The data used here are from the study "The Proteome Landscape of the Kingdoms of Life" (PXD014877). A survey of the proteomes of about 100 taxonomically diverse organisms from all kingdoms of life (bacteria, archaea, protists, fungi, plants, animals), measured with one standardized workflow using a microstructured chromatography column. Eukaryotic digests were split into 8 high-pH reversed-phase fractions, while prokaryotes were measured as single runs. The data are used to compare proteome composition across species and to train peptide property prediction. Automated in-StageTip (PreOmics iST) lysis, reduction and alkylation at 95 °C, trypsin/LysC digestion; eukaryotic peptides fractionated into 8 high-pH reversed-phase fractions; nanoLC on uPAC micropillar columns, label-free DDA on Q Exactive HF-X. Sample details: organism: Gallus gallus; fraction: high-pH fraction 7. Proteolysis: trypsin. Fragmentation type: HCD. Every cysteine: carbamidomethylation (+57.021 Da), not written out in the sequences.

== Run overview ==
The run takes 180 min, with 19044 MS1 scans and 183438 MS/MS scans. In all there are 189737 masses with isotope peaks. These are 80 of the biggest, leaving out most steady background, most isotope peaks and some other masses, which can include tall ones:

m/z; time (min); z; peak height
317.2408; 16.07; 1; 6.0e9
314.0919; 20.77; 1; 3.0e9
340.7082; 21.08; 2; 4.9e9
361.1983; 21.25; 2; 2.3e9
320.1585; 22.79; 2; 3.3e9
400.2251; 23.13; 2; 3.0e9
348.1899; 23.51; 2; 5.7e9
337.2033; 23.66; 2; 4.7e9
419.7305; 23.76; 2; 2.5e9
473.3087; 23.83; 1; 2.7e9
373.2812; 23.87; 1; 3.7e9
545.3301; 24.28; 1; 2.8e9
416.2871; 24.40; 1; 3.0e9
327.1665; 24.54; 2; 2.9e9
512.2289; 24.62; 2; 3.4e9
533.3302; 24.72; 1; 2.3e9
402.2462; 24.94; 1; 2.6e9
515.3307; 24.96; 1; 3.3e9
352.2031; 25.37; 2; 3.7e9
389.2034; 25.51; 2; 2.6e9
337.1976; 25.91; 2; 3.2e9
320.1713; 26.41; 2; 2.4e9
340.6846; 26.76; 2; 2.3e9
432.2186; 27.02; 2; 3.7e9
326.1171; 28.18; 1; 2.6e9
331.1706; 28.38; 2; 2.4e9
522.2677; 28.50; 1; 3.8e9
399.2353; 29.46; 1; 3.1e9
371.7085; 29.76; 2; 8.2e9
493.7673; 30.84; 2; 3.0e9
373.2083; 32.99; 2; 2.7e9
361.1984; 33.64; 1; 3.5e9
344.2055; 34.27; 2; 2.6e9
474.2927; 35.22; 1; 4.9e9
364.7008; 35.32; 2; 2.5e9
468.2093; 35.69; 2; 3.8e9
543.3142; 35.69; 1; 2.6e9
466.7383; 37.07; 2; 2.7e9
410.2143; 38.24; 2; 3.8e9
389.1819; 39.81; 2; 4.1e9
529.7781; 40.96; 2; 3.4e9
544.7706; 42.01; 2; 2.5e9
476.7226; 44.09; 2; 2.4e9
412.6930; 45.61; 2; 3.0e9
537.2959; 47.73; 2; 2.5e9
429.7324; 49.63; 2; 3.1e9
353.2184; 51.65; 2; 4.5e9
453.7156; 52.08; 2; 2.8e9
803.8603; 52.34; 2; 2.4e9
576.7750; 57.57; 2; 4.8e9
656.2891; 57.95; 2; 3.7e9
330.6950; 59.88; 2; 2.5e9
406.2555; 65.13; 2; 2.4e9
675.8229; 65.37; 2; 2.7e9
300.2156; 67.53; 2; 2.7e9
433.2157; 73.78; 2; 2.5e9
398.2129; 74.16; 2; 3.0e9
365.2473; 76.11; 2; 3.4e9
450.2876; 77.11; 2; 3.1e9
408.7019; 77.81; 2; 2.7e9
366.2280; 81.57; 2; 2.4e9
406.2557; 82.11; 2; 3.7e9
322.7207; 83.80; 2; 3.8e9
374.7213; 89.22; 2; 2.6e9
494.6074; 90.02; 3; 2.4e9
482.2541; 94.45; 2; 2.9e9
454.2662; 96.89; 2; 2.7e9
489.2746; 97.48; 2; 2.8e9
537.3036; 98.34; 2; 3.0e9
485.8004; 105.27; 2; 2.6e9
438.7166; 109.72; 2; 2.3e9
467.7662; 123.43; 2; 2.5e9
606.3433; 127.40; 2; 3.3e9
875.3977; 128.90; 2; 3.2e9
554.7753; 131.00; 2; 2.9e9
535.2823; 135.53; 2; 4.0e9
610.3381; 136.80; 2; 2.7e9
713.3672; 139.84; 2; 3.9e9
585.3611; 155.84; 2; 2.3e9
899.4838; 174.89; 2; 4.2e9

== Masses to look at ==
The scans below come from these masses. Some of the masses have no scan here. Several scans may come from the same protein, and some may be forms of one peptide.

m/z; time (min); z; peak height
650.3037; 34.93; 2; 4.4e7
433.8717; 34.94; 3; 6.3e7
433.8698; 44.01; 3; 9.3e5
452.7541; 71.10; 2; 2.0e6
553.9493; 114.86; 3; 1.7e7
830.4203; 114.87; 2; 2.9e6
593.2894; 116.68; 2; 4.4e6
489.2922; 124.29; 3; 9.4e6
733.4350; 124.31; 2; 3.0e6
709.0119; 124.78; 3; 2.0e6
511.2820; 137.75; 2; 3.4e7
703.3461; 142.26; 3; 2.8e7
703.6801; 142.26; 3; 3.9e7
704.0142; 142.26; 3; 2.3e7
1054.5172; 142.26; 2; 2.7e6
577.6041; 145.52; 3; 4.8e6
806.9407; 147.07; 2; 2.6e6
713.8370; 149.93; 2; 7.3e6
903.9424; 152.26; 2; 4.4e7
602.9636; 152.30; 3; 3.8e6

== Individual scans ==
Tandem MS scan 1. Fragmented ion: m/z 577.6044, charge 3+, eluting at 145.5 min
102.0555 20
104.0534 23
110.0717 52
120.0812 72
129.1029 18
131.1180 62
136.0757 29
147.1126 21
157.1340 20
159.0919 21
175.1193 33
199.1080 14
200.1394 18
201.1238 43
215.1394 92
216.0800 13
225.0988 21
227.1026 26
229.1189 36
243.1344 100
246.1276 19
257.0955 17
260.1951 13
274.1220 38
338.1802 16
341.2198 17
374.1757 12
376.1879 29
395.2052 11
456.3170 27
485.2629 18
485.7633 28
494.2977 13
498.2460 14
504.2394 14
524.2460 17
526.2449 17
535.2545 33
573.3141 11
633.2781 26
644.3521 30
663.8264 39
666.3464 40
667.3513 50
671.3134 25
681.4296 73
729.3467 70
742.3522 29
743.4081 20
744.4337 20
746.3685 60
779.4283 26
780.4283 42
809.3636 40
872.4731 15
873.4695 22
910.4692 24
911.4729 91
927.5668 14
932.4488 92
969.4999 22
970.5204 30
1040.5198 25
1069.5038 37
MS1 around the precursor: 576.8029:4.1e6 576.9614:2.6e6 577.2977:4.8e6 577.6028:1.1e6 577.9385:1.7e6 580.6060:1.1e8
Putative peptide: LCMGSLHWLEEAER (99%)
Fragment annotation:
m/z 932.4488: y7
m/z 729.3467: y12^2+
m/z 746.3685: y6
m/z 110.0717: imm(H)
m/z 809.3636: y13^2+
m/z 663.8264: y11^2+
m/z 274.1220: b2
m/z 1069.5038: y8
m/z 175.1193: y1
m/z 535.2545: y8^2+
m/z 633.2781: y5
m/z 104.0534: imm(M)
m/z 159.0919: imm(W)
m/z 102.0555: imm(E)
m/z 246.1276: a2
m/z 338.1802: SLH internal
m/z 504.2394: y4
m/z 395.2052: GSLH internal
Probably co-isolated: LEMLGDSFLK, 2+, precursor 576.80. Ions: y1 147.1126, b2 243.1344, y2 260.1951, b3 374.1757, y4 494.2977, y6 666.3464, y7 779.4283, y8 910.4692

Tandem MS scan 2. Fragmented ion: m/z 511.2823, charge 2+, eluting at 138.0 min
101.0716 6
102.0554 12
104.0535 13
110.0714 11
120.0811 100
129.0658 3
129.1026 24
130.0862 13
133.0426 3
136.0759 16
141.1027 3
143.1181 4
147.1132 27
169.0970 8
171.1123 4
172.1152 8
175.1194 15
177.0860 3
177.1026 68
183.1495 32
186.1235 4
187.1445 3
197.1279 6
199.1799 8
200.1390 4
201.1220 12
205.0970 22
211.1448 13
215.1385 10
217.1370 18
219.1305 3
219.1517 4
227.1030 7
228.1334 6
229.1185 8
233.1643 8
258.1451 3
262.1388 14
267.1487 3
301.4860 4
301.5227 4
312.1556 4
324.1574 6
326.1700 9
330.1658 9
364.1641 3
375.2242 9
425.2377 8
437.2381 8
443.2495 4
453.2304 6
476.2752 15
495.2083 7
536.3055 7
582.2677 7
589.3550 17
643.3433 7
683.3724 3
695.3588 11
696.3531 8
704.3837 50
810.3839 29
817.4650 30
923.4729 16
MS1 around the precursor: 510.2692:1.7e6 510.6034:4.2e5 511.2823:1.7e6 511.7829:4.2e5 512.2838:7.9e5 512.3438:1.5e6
Putative peptide: GFIDLTLDK (99%)
Fragment annotation:
m/z 120.0811: imm(F)
m/z 177.1026: a2
m/z 704.3837: y6
m/z 817.4650: y7
m/z 147.1132: y1
m/z 129.1026: y1-18
m/z 205.0970: b2
m/z 589.3550: y5
m/z 476.2752: y4
m/z 262.1388: y2
m/z 130.0862: y1-17
m/z 201.1220: ID-28 internal
m/z 215.1385: LT internal
m/z 375.2242: y3
m/z 330.1658: DLT internal
m/z 229.1185: ID internal
m/z 197.1279: LT-18 internal
m/z 312.1556: DLT-18 internal
m/z 443.2495: IDLT internal
m/z 187.1445: LT-28 internal

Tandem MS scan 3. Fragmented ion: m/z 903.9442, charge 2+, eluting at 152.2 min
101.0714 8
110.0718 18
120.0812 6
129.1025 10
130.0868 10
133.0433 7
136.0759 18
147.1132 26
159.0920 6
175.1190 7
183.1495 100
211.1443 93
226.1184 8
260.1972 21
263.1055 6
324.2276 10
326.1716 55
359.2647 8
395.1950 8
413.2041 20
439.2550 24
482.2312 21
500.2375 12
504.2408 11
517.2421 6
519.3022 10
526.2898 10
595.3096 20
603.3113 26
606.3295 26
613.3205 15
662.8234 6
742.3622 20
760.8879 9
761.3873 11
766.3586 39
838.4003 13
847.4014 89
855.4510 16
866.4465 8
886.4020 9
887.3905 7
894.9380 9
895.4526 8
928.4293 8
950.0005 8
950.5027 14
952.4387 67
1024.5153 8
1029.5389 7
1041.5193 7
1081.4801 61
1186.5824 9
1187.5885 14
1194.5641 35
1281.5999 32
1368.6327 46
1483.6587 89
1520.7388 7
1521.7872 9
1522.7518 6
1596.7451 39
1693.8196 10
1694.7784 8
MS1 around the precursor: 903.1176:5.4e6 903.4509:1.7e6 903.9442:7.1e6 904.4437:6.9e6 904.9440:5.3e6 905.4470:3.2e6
Putative peptide: IPIDSSLEWCSCVIK (99%)
Fragment annotation:
m/z 183.1495: a2
m/z 211.1443: b2
m/z 1483.6587: y12
m/z 847.4014: y14^2+
m/z 952.4387: y7
m/z 1081.4801: y8
m/z 326.1716: PID internal
m/z 1368.6327: y11
m/z 1596.7451: y13
m/z 766.3586: y6
m/z 1194.5641: y9
m/z 1281.5999: y10
m/z 147.1132: y1
m/z 606.3295: y5
m/z 439.2550: b4
m/z 260.1972: y2
m/z 413.2041: PIDS internal
m/z 595.3096: b6-18
m/z 855.4510: b8
m/z 613.3205: b6
m/z 838.4003: y14-18^2+
m/z 500.2375: PIDSS internal
m/z 324.2276: b3
m/z 130.0868: y1-17
m/z 129.1025: y1-18
m/z 519.3022: y4
m/z 526.2898: b5
m/z 894.9380: precursor-18^2+
m/z 359.2647: y3
m/z 133.0433: imm(C(cam))
m/z 1041.5193: b9
m/z 159.0920: imm(W)

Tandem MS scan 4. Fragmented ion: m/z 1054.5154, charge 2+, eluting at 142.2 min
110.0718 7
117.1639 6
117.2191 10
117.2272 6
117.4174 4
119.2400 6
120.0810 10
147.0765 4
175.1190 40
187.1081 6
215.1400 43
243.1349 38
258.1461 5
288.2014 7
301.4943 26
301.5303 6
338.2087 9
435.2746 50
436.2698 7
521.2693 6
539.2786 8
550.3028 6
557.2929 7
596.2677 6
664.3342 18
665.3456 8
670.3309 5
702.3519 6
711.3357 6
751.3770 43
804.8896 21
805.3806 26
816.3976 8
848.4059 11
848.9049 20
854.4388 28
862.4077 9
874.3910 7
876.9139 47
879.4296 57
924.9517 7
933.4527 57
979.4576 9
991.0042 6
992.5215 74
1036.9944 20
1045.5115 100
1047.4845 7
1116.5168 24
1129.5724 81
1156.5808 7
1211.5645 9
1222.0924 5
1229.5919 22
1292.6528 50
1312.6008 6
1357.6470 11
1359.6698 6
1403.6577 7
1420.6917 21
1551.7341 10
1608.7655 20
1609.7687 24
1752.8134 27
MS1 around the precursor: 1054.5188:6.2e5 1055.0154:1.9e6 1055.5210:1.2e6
Putative peptide: EILGSGMQYHLQSNDFLR (99%)
Fragment annotation:
m/z 1045.5115: precursor-18^2+
m/z 1129.5724: y9
m/z 992.5215: y8
m/z 933.4527: y16^2+
m/z 879.4296: y7
m/z 1292.6528: y10
m/z 435.2746: y3
m/z 876.9139: y15^2+
m/z 215.1400: a2
m/z 751.3770: y6
m/z 175.1190: y1
m/z 243.1349: b2
m/z 1752.8134: y15
m/z 1116.5168: b10
m/z 1609.7687: y13 M+1
m/z 1229.5919: b11
m/z 804.8896: y13^2+
m/z 1420.6917: y11
m/z 1608.7655: y13
m/z 848.9049: y14^2+ M+1
m/z 664.3342: y5
m/z 1357.6470: b12
m/z 848.4059: y14^2+
m/z 120.0810: imm(F)
m/z 1551.7341: y12
m/z 862.4077: y7-17
m/z 1211.5645: b11-18
m/z 979.4576: b9
m/z 338.2087: b3-18
m/z 816.3976: b8
m/z 539.2786: b6-18
m/z 557.2929: b6
m/z 924.9517: y16-17^2+
m/z 288.2014: y2
m/z 1403.6577: y11-17
m/z 110.0718: imm(H)
m/z 702.3519: y11-17^2+
m/z 550.3028: y4
m/z 258.1461: LGS internal
m/z 670.3309: b7-18

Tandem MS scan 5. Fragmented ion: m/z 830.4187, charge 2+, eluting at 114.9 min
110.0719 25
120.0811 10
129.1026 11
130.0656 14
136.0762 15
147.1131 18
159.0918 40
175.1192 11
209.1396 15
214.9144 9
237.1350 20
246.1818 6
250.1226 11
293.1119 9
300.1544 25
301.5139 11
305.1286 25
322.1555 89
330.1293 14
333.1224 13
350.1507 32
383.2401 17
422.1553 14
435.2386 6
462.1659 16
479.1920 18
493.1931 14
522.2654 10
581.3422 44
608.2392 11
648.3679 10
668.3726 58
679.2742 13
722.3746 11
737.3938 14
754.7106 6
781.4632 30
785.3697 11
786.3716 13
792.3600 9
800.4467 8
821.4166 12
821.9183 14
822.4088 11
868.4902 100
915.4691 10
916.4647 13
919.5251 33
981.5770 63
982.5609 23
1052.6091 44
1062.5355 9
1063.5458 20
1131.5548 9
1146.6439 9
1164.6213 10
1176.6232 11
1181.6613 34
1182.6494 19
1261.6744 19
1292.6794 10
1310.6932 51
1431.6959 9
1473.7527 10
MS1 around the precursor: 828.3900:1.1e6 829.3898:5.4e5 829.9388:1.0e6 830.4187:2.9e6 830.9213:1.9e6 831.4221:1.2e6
Putative peptide: WYEEALSISPTHVK (99%)
Fragment annotation:
m/z 868.4902: y8
m/z 322.1555: a2
m/z 981.5770: y9
m/z 668.3726: y6
m/z 1310.6932: y12
m/z 581.3422: y5
m/z 1052.6091: y10
m/z 159.0918: imm(W)
m/z 1181.6613: y11
m/z 350.1507: b2
m/z 781.4632: y7
m/z 110.0719: imm(H)
m/z 237.1350: HV internal
m/z 147.1131: y1
m/z 479.1920: b3
m/z 383.2401: y3
m/z 136.0762: imm(Y)
m/z 209.1396: HV-28 internal
m/z 422.1553: YEE internal
m/z 821.9183: precursor-17^2+
m/z 737.3938: y13^2+
m/z 493.1931: YEEA internal
m/z 330.1293: EEA internal
m/z 679.2742: b5
m/z 821.4166: precursor-18^2+
m/z 608.2392: b4
m/z 129.1026: y1-18
m/z 1292.6794: y12-18
m/z 1473.7527: y13
m/z 1164.6213: y11-17
m/z 792.3600: b6
m/z 293.1119: YE internal
m/z 435.2386: PTHV internal
m/z 246.1818: y2

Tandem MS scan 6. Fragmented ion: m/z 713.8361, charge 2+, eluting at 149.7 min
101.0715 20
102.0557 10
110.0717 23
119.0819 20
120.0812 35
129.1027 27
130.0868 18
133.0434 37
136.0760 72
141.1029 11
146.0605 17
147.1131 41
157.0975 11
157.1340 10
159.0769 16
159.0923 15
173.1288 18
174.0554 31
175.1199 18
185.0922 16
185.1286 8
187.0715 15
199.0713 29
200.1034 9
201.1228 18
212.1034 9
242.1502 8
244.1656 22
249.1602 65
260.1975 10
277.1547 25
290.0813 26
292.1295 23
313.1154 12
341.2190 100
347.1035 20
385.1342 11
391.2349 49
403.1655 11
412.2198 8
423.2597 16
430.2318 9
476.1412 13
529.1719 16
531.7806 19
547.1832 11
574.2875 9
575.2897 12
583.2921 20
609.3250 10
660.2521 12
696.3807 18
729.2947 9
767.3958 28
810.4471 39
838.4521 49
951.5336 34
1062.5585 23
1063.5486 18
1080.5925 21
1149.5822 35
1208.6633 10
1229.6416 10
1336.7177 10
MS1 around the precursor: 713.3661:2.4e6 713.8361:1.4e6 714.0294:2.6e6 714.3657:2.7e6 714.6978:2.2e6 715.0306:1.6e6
Putative peptide: DACELAALCYLK (99%)
Fragment annotation:
m/z 136.0760: imm(Y)
m/z 838.4521: y7
m/z 147.1131: y1
m/z 133.0434: imm(C(cam))
m/z 951.5336: y8
m/z 129.1027: y1-18
m/z 1062.5585: y9-18
m/z 347.1035: b3
m/z 583.2921: y4
m/z 531.7806: y9-18^2+
m/z 696.3807: y5
m/z 130.0868: y1-17
m/z 1063.5486: y9-17
m/z 159.0769: a2
m/z 423.2597: y3
m/z 187.0715: b2
m/z 476.1412: b4
m/z 403.1655: CEL internal
m/z 260.1975: y2
m/z 102.0557: imm(E)

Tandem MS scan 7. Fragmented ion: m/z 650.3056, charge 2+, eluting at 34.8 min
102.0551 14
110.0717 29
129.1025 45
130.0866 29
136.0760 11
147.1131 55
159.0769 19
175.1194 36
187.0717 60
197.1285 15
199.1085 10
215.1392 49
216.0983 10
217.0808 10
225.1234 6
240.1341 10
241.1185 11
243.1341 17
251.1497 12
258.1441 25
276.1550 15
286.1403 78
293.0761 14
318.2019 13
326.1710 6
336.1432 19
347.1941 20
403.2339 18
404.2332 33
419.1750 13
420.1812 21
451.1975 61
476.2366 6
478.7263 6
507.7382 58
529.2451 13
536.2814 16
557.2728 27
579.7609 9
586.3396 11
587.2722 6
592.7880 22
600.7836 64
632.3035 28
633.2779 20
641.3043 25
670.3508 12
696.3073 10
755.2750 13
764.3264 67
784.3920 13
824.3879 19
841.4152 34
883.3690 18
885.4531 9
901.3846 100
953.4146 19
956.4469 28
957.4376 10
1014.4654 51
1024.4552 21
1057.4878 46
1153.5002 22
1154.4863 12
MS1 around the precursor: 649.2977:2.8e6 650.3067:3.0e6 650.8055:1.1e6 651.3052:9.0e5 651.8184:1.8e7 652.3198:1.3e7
Putative peptide: DAVLHCQEAEK (99%)
Fragment annotation:
m/z 901.3846: y7
m/z 286.1403: b3
m/z 764.3264: y6
m/z 451.1975: y7^2+
m/z 187.0717: b2
m/z 507.7382: y8^2+
m/z 147.1131: y1
m/z 1014.4654: y8
m/z 129.1025: y1-18
m/z 110.0717: imm(H)
m/z 130.0866: y1-17
m/z 557.2728: y9^2+
m/z 258.1441: a3
m/z 641.3043: precursor-18^2+
m/z 1153.5002: b10
m/z 592.7880: y10^2+
m/z 1024.4552: b9
m/z 347.1941: y3
m/z 953.4146: b8
m/z 159.0769: a2
m/z 883.3690: y7-18
m/z 536.2814: b5
m/z 276.1550: y2
m/z 102.0551: imm(E)
m/z 251.1497: LH internal
m/z 696.3073: b6
m/z 587.2722: y5-17
m/z 476.2366: y4

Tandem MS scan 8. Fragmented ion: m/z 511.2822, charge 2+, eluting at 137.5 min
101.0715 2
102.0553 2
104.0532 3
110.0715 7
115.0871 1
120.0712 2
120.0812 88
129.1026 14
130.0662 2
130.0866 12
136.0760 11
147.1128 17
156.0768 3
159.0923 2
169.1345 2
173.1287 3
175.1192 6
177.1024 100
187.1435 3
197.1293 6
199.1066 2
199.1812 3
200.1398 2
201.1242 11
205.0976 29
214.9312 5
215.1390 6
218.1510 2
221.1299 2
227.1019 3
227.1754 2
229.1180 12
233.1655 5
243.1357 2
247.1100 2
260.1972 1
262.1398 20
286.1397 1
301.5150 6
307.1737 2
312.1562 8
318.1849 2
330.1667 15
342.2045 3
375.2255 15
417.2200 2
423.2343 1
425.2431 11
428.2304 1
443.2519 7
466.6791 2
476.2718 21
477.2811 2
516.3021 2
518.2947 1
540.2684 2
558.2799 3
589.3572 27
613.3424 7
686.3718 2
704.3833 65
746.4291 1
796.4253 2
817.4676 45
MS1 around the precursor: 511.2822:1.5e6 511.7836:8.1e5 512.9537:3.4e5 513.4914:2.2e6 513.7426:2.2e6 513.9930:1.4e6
Same precursor as scan 2. Shared peaks include scan 2's b2, y1, y2, y3, y4, y5, y6 and y7.
Putative peptide: GFIDLTLDK (99%)
Fragment annotation:
m/z 177.1024: a2
m/z 120.0812: imm(F)
m/z 704.3833: y6
m/z 817.4676: y7
m/z 205.0976: b2
m/z 589.3572: y5
m/z 476.2718: y4
m/z 262.1398: y2
m/z 147.1128: y1
m/z 330.1667: DLT internal
m/z 375.2255: y3
m/z 129.1026: y1-18
m/z 229.1180: ID internal
m/z 130.0866: y1-17
m/z 201.1242: ID-28 internal
m/z 312.1562: DLT-18 internal
m/z 443.2519: IDLT internal
m/z 215.1390: LT internal
m/z 197.1293: LT-18 internal
m/z 342.2045: IDL internal
m/z 187.1435: LT-28 internal
m/z 686.3718: y6-18
m/z 318.1849: b3

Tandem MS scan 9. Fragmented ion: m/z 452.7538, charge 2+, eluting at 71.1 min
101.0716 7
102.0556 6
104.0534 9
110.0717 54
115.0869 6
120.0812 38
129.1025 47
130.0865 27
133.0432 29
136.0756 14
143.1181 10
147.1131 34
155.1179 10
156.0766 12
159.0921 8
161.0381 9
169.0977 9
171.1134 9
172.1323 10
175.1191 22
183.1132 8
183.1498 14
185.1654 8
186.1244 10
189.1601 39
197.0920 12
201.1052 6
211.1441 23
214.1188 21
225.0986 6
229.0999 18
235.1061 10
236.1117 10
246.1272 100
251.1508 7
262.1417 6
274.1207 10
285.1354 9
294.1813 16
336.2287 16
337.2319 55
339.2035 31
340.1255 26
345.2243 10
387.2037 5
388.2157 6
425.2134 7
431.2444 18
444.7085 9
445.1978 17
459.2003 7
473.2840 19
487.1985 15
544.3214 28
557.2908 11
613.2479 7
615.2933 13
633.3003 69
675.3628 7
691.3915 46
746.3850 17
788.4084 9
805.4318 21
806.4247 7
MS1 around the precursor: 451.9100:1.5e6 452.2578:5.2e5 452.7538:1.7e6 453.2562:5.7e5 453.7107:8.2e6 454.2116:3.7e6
Putative peptide: VNFAQAVR (95%)
Fragment annotation:
m/z 691.3915: y6
m/z 120.0812: imm(F)
m/z 544.3214: y5
m/z 175.1191: y1
m/z 805.4318: y7
m/z 214.1188: b2
m/z 473.2840: y4
m/z 197.0920: b2-17
m/z 186.1244: a2
m/z 345.2243: y3
m/z 788.4084: y7-17
m/z 101.0716: imm(Q)

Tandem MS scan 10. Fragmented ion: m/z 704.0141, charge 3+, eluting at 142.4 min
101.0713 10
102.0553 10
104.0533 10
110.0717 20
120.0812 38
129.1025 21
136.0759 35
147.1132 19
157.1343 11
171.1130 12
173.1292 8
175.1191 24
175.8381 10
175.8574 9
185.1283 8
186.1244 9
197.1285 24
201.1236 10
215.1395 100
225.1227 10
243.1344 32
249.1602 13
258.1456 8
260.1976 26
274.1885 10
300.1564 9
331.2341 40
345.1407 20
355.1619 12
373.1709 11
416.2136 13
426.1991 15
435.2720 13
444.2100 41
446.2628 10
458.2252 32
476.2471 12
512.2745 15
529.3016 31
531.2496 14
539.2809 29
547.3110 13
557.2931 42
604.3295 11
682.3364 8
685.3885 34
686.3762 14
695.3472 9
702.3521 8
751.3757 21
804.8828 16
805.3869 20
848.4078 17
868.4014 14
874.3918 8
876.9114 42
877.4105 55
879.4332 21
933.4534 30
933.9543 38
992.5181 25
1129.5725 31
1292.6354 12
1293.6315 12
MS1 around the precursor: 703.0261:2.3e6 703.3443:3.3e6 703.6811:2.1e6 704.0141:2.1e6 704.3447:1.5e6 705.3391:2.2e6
Putative peptide: EILGSGMQYHLQSNDFLR with an M+2 precursor (99%)
Fragment annotation:
m/z 215.1395: a2
m/z 877.4105: y15^2+ M+1
m/z 557.2931: b6
m/z 876.9114: y15^2+
m/z 120.0812: imm(F)
m/z 933.9543: y16^2+ M+1
m/z 136.0759: imm(Y)
m/z 243.1344: b2
m/z 529.3016: a6
m/z 1129.5725: y9
m/z 933.4534: y16^2+
m/z 539.2809: b6-18
m/z 992.5181: y8
m/z 175.1191: y1
m/z 879.4332: y7
m/z 751.3757: y6
m/z 805.3869: y13^2+ M+1
m/z 110.0717: imm(H)
m/z 848.4078: y14^2+
m/z 804.8828: y13^2+
m/z 868.4014: y15-17^2+
m/z 435.2720: y3
m/z 1293.6315: y10 M+1
m/z 1292.6354: y10
m/z 171.1130: LG internal
m/z 104.0533: imm(M)
m/z 225.1227: b2-18
m/z 101.0713: imm(Q)
m/z 102.0553: a1
m/z 258.1456: LGS internal

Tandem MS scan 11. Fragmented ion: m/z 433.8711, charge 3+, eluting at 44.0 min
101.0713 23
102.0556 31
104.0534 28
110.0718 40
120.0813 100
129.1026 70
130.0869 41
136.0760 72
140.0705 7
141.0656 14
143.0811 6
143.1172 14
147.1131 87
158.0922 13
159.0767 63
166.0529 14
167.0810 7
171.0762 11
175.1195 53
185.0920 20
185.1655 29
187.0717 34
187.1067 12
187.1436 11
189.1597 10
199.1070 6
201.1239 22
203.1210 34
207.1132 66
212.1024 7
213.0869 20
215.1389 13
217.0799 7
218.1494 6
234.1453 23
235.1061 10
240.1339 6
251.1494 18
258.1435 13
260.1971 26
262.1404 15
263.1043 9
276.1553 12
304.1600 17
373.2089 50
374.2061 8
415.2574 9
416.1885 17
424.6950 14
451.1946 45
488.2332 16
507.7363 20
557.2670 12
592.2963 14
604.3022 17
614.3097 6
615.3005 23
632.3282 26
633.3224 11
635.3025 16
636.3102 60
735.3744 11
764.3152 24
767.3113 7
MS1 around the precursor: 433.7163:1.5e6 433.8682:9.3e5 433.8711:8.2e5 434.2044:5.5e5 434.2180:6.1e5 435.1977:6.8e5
Same neutral mass as scan 7, at another charge, but 9 min later. Shared peaks include that scan's b2, y1, y2, y6, y7^2+, y8^2+ and y9^2+.
Putative peptide: DAVLHCQEAEK (99%)
Fragment annotation:
m/z 147.1131: y1
m/z 129.1026: y1-18
m/z 159.0767: a2
m/z 451.1946: y7^2+
m/z 130.0869: y1-17
m/z 110.0718: imm(H)
m/z 187.0717: b2
m/z 102.0556: imm(E)
m/z 764.3152: y6
m/z 101.0713: imm(Q)
m/z 507.7363: y8^2+
m/z 604.3022: y5
m/z 258.1435: a3
m/z 276.1553: y2
m/z 557.2670: y9^2+

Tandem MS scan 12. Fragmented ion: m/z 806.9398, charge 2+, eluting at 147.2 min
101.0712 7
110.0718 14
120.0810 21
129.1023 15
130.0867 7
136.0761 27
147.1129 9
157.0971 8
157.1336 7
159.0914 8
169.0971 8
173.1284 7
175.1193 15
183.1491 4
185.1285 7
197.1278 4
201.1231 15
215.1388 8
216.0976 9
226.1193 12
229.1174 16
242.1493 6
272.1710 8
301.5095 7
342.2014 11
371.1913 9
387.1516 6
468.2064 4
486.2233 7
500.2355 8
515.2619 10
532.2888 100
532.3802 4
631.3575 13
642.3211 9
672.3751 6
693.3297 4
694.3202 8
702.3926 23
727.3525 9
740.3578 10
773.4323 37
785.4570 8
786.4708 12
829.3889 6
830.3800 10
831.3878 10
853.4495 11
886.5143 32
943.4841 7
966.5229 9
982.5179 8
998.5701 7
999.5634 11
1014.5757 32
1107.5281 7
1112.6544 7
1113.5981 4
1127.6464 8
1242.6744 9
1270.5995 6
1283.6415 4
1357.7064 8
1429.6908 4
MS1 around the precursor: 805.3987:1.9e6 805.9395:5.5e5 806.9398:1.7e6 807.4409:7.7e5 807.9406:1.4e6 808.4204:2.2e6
Putative peptide: VGVDDLQLAAVPPYR (99%)
Fragment annotation:
m/z 532.2888: y4
m/z 773.4323: y7
m/z 1014.5757: y9
m/z 886.5143: y8
m/z 136.0761: imm(Y)
m/z 702.3926: y6
m/z 229.1174: DL internal
m/z 129.1023: a2
m/z 175.1193: y1
m/z 201.1231: DL-28 internal
m/z 631.3575: y5
m/z 515.2619: y4-17
m/z 727.3525: b7
m/z 1242.6744: y11
m/z 371.1913: b4
m/z 1127.6464: y10
m/z 1357.7064: y12
m/z 157.0971: b2
m/z 982.5179: b10
m/z 157.1336: LA-28 internal
m/z 101.0712: imm(Q)
m/z 486.2233: b5
m/z 185.1285: LA internal
m/z 387.1516: GVDD internal
m/z 242.1493: LQ internal
m/z 197.1278: VP internal
m/z 468.2064: b5-18

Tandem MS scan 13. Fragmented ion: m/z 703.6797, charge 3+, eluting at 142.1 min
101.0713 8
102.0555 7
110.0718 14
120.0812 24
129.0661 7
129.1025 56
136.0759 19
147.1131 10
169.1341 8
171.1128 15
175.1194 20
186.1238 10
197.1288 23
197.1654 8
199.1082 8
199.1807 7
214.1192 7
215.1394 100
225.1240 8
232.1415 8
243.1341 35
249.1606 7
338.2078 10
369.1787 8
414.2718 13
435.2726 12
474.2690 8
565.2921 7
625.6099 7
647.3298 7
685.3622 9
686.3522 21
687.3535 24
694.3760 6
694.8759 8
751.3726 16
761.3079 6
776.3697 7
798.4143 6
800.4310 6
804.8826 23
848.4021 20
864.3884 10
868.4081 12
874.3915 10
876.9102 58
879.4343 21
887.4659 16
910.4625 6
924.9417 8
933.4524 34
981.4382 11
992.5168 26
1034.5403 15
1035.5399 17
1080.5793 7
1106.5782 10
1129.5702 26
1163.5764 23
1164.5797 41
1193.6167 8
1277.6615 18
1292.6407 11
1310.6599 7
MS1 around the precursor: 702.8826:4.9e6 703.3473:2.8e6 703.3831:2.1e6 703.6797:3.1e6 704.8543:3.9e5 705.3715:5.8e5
Putative peptide: EILGSGMQYHLQSNDFLR with an M+1 precursor (99%)
Fragment annotation:
m/z 215.1394: a2
m/z 876.9102: y15^2+
m/z 243.1341: b2
m/z 933.4524: y16^2+
m/z 992.5168: y8
m/z 1129.5702: y9
m/z 120.0812: imm(F)
m/z 804.8826: y13^2+
m/z 879.4343: y7
m/z 175.1194: y1
m/z 848.4021: y14^2+
m/z 136.0759: imm(Y)
m/z 751.3726: y6
m/z 171.1128: LG internal
m/z 110.0718: imm(H)
m/z 435.2726: y3
m/z 1292.6407: y10
m/z 338.2078: b3-18
m/z 225.1240: b2-18
m/z 924.9417: y16-17^2+
m/z 101.0713: imm(Q)
m/z 776.3697: y12^2+
m/z 565.2921: y9^2+
m/z 102.0555: a1

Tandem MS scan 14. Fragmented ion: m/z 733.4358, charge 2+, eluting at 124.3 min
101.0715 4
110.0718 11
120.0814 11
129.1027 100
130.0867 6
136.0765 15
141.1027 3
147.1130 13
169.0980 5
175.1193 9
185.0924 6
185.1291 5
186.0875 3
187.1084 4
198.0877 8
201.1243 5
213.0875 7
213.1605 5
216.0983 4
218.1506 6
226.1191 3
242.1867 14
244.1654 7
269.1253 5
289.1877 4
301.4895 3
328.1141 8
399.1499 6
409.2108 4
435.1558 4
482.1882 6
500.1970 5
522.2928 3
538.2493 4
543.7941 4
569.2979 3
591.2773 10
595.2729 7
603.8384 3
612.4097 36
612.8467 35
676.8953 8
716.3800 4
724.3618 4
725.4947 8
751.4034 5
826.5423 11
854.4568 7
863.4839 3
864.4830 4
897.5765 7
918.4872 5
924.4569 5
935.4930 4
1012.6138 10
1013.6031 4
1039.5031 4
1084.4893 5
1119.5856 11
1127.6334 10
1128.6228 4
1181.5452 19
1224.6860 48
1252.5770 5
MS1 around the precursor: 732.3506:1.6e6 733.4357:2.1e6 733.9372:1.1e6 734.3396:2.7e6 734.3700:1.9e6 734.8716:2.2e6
Putative peptide: LKPDDATIPLLAAK (99%)
Fragment annotation:
m/z 129.1027: y1-18
m/z 1224.6860: y12
m/z 612.4097: y6
m/z 612.8467: y12^2+
m/z 242.1867: b2
m/z 147.1130: y1
m/z 826.5423: y8
m/z 1127.6334: y11
m/z 1012.6138: y10
m/z 328.1141: PDD internal
m/z 676.8953: y13^2+
m/z 725.4947: y7
m/z 897.5765: y9
m/z 854.4568: b8
m/z 399.1499: PDDA internal
m/z 218.1506: y2
m/z 130.0867: y1-17
m/z 500.1970: PDDAT internal
m/z 201.1243: y2-17
m/z 289.1877: y3
m/z 603.8384: y12-18^2+
m/z 569.2979: b5

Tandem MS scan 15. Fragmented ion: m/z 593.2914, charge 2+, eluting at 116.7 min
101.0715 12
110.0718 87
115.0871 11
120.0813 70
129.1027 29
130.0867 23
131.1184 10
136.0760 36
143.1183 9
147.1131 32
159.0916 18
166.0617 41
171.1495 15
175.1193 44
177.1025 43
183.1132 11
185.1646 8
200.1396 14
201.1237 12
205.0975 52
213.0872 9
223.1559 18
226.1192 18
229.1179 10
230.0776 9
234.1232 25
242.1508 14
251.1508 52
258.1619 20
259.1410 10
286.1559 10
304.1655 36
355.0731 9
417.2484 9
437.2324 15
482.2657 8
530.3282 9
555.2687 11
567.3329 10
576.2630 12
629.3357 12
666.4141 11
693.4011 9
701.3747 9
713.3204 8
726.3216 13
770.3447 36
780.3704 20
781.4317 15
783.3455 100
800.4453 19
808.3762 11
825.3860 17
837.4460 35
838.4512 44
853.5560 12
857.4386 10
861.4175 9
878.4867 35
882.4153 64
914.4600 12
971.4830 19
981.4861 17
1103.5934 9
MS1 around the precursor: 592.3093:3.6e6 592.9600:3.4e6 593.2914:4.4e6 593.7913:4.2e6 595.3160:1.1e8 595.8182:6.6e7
Putative peptide: GFVVGCYLDR (99%)
Fragment annotation:
m/z 783.3455: b7
m/z 120.0813: imm(F)
m/z 882.4153: y7
m/z 205.0975: b2
m/z 175.1193: y1
m/z 177.1025: a2
m/z 304.1655: b3
m/z 136.0760: imm(Y)
m/z 981.4861: y8
m/z 726.3216: y5
m/z 286.1559: b3-18

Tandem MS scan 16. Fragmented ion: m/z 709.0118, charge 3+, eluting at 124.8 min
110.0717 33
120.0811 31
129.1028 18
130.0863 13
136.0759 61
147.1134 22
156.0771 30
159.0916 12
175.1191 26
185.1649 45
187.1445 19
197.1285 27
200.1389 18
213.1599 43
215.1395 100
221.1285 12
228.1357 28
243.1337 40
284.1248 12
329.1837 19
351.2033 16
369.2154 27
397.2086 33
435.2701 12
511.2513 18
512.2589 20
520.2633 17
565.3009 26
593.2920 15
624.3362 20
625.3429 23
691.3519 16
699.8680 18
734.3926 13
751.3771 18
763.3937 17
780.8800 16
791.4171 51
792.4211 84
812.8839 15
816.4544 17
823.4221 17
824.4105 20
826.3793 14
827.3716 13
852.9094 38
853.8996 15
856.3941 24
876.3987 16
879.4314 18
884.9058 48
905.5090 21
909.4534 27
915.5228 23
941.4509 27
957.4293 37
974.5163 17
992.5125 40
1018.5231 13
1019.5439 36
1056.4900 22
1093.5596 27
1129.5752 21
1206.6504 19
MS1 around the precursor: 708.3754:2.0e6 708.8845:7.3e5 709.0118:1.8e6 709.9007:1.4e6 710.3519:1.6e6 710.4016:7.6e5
Putative peptide: EILGSGM[+15.9949]QYHLQSNDFLR with an M+1 precursor (99%)
Fragment annotation:
m/z 215.1395: a2
m/z 136.0759: imm(Y)
m/z 884.9058: y15^2+
m/z 243.1337: b2
m/z 992.5125: y8
m/z 852.9094: y15-64^2+
m/z 110.0717: imm(H)
m/z 120.0811: imm(F)
m/z 941.4509: y16^2+
m/z 909.4534: y16-64^2+
m/z 175.1191: y1
m/z 856.3941: y14^2+
m/z 1129.5752: y9
m/z 329.1837: LQS internal
m/z 879.4314: y7
m/z 751.3771: y6
m/z 974.5163: y8-18
m/z 780.8800: y13-64^2+
m/z 876.3987: y15-17^2+
m/z 812.8839: y13^2+
m/z 435.2701: y3

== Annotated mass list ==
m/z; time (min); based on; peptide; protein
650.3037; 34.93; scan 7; DAVLHCQEAEK; E3 SUMO-protein ligase RanBP2 (A0A8V0YKW9)
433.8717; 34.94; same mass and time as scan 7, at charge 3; DAVLHCQEAEK; E3 SUMO-protein ligase RanBP2 (A0A8V0YKW9)
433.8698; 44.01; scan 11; DAVLHCQEAEK; E3 SUMO-protein ligase RanBP2 (A0A8V0YKW9)
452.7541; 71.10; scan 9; VNFAQAVR; NDUFB1
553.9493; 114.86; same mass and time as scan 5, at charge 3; WYEEALSISPTHVK; TTC7B
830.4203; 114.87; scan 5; WYEEALSISPTHVK; TTC7B
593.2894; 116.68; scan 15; GFVVGCYLDR; NDUFB1
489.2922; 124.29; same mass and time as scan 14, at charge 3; LKPDDATIPLLAAK; TTC7B
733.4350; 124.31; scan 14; LKPDDATIPLLAAK; TTC7B
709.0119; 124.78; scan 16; EILGSGM[+15.9949]QYHLQSNDFLR with an M+1 precursor; IFRD1
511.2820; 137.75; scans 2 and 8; GFIDLTLDK; IFRD1
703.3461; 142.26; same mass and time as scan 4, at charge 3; EILGSGMQYHLQSNDFLR; IFRD1
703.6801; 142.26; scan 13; EILGSGMQYHLQSNDFLR with an M+1 precursor; IFRD1
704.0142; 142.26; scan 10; EILGSGMQYHLQSNDFLR with an M+2 precursor; IFRD1
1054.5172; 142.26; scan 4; EILGSGMQYHLQSNDFLR; IFRD1
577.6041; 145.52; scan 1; LCMGSLHWLEEAER; TTC7B
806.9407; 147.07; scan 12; VGVDDLQLAAVPPYR; TTC7B
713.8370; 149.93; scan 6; DACELAALCYLK; E3 SUMO-protein ligase RanBP2 (A0A8V0YKW9)
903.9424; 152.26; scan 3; IPIDSSLEWCSCVIK; E3 SUMO-protein ligase RanBP2 (A0A8V0YKW9)
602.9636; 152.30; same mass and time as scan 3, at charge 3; IPIDSSLEWCSCVIK; E3 SUMO-protein ligase RanBP2 (A0A8V0YKW9)

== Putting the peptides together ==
- Scans 1, 5, 12 and 14: 4 peptides of Tetratricopeptide repeat protein 7B (TTC7B, A0A8V0Z2W6). These scans cover residues 123-137, 426-453 and 822-835 of its 913 residues.
- Scans 2, 4, 8, 10, 13 and 16: 2 peptides of Interferon-related developmental regulator 1 (IFRD1, A0A8V0X7A4). These scans cover residues 89-97 and 382-399 of its 454 residues.
- Scans 3, 6, 7 and 11: 3 peptides of E3 SUMO-protein ligase RanBP2 (LOC776067, A0A8V0YKW9). These scans cover residues 184-194, 196-210 and 312-323 of its 3054 residues.
- Scans 9 and 15: 2 peptides of NADH dehydrogenase [ubiquinone] 1 beta subcomplex subunit 1 (NDUFB1, Q8JFB1). These scans cover residues 2-9 and 20-29 of its 59 residues.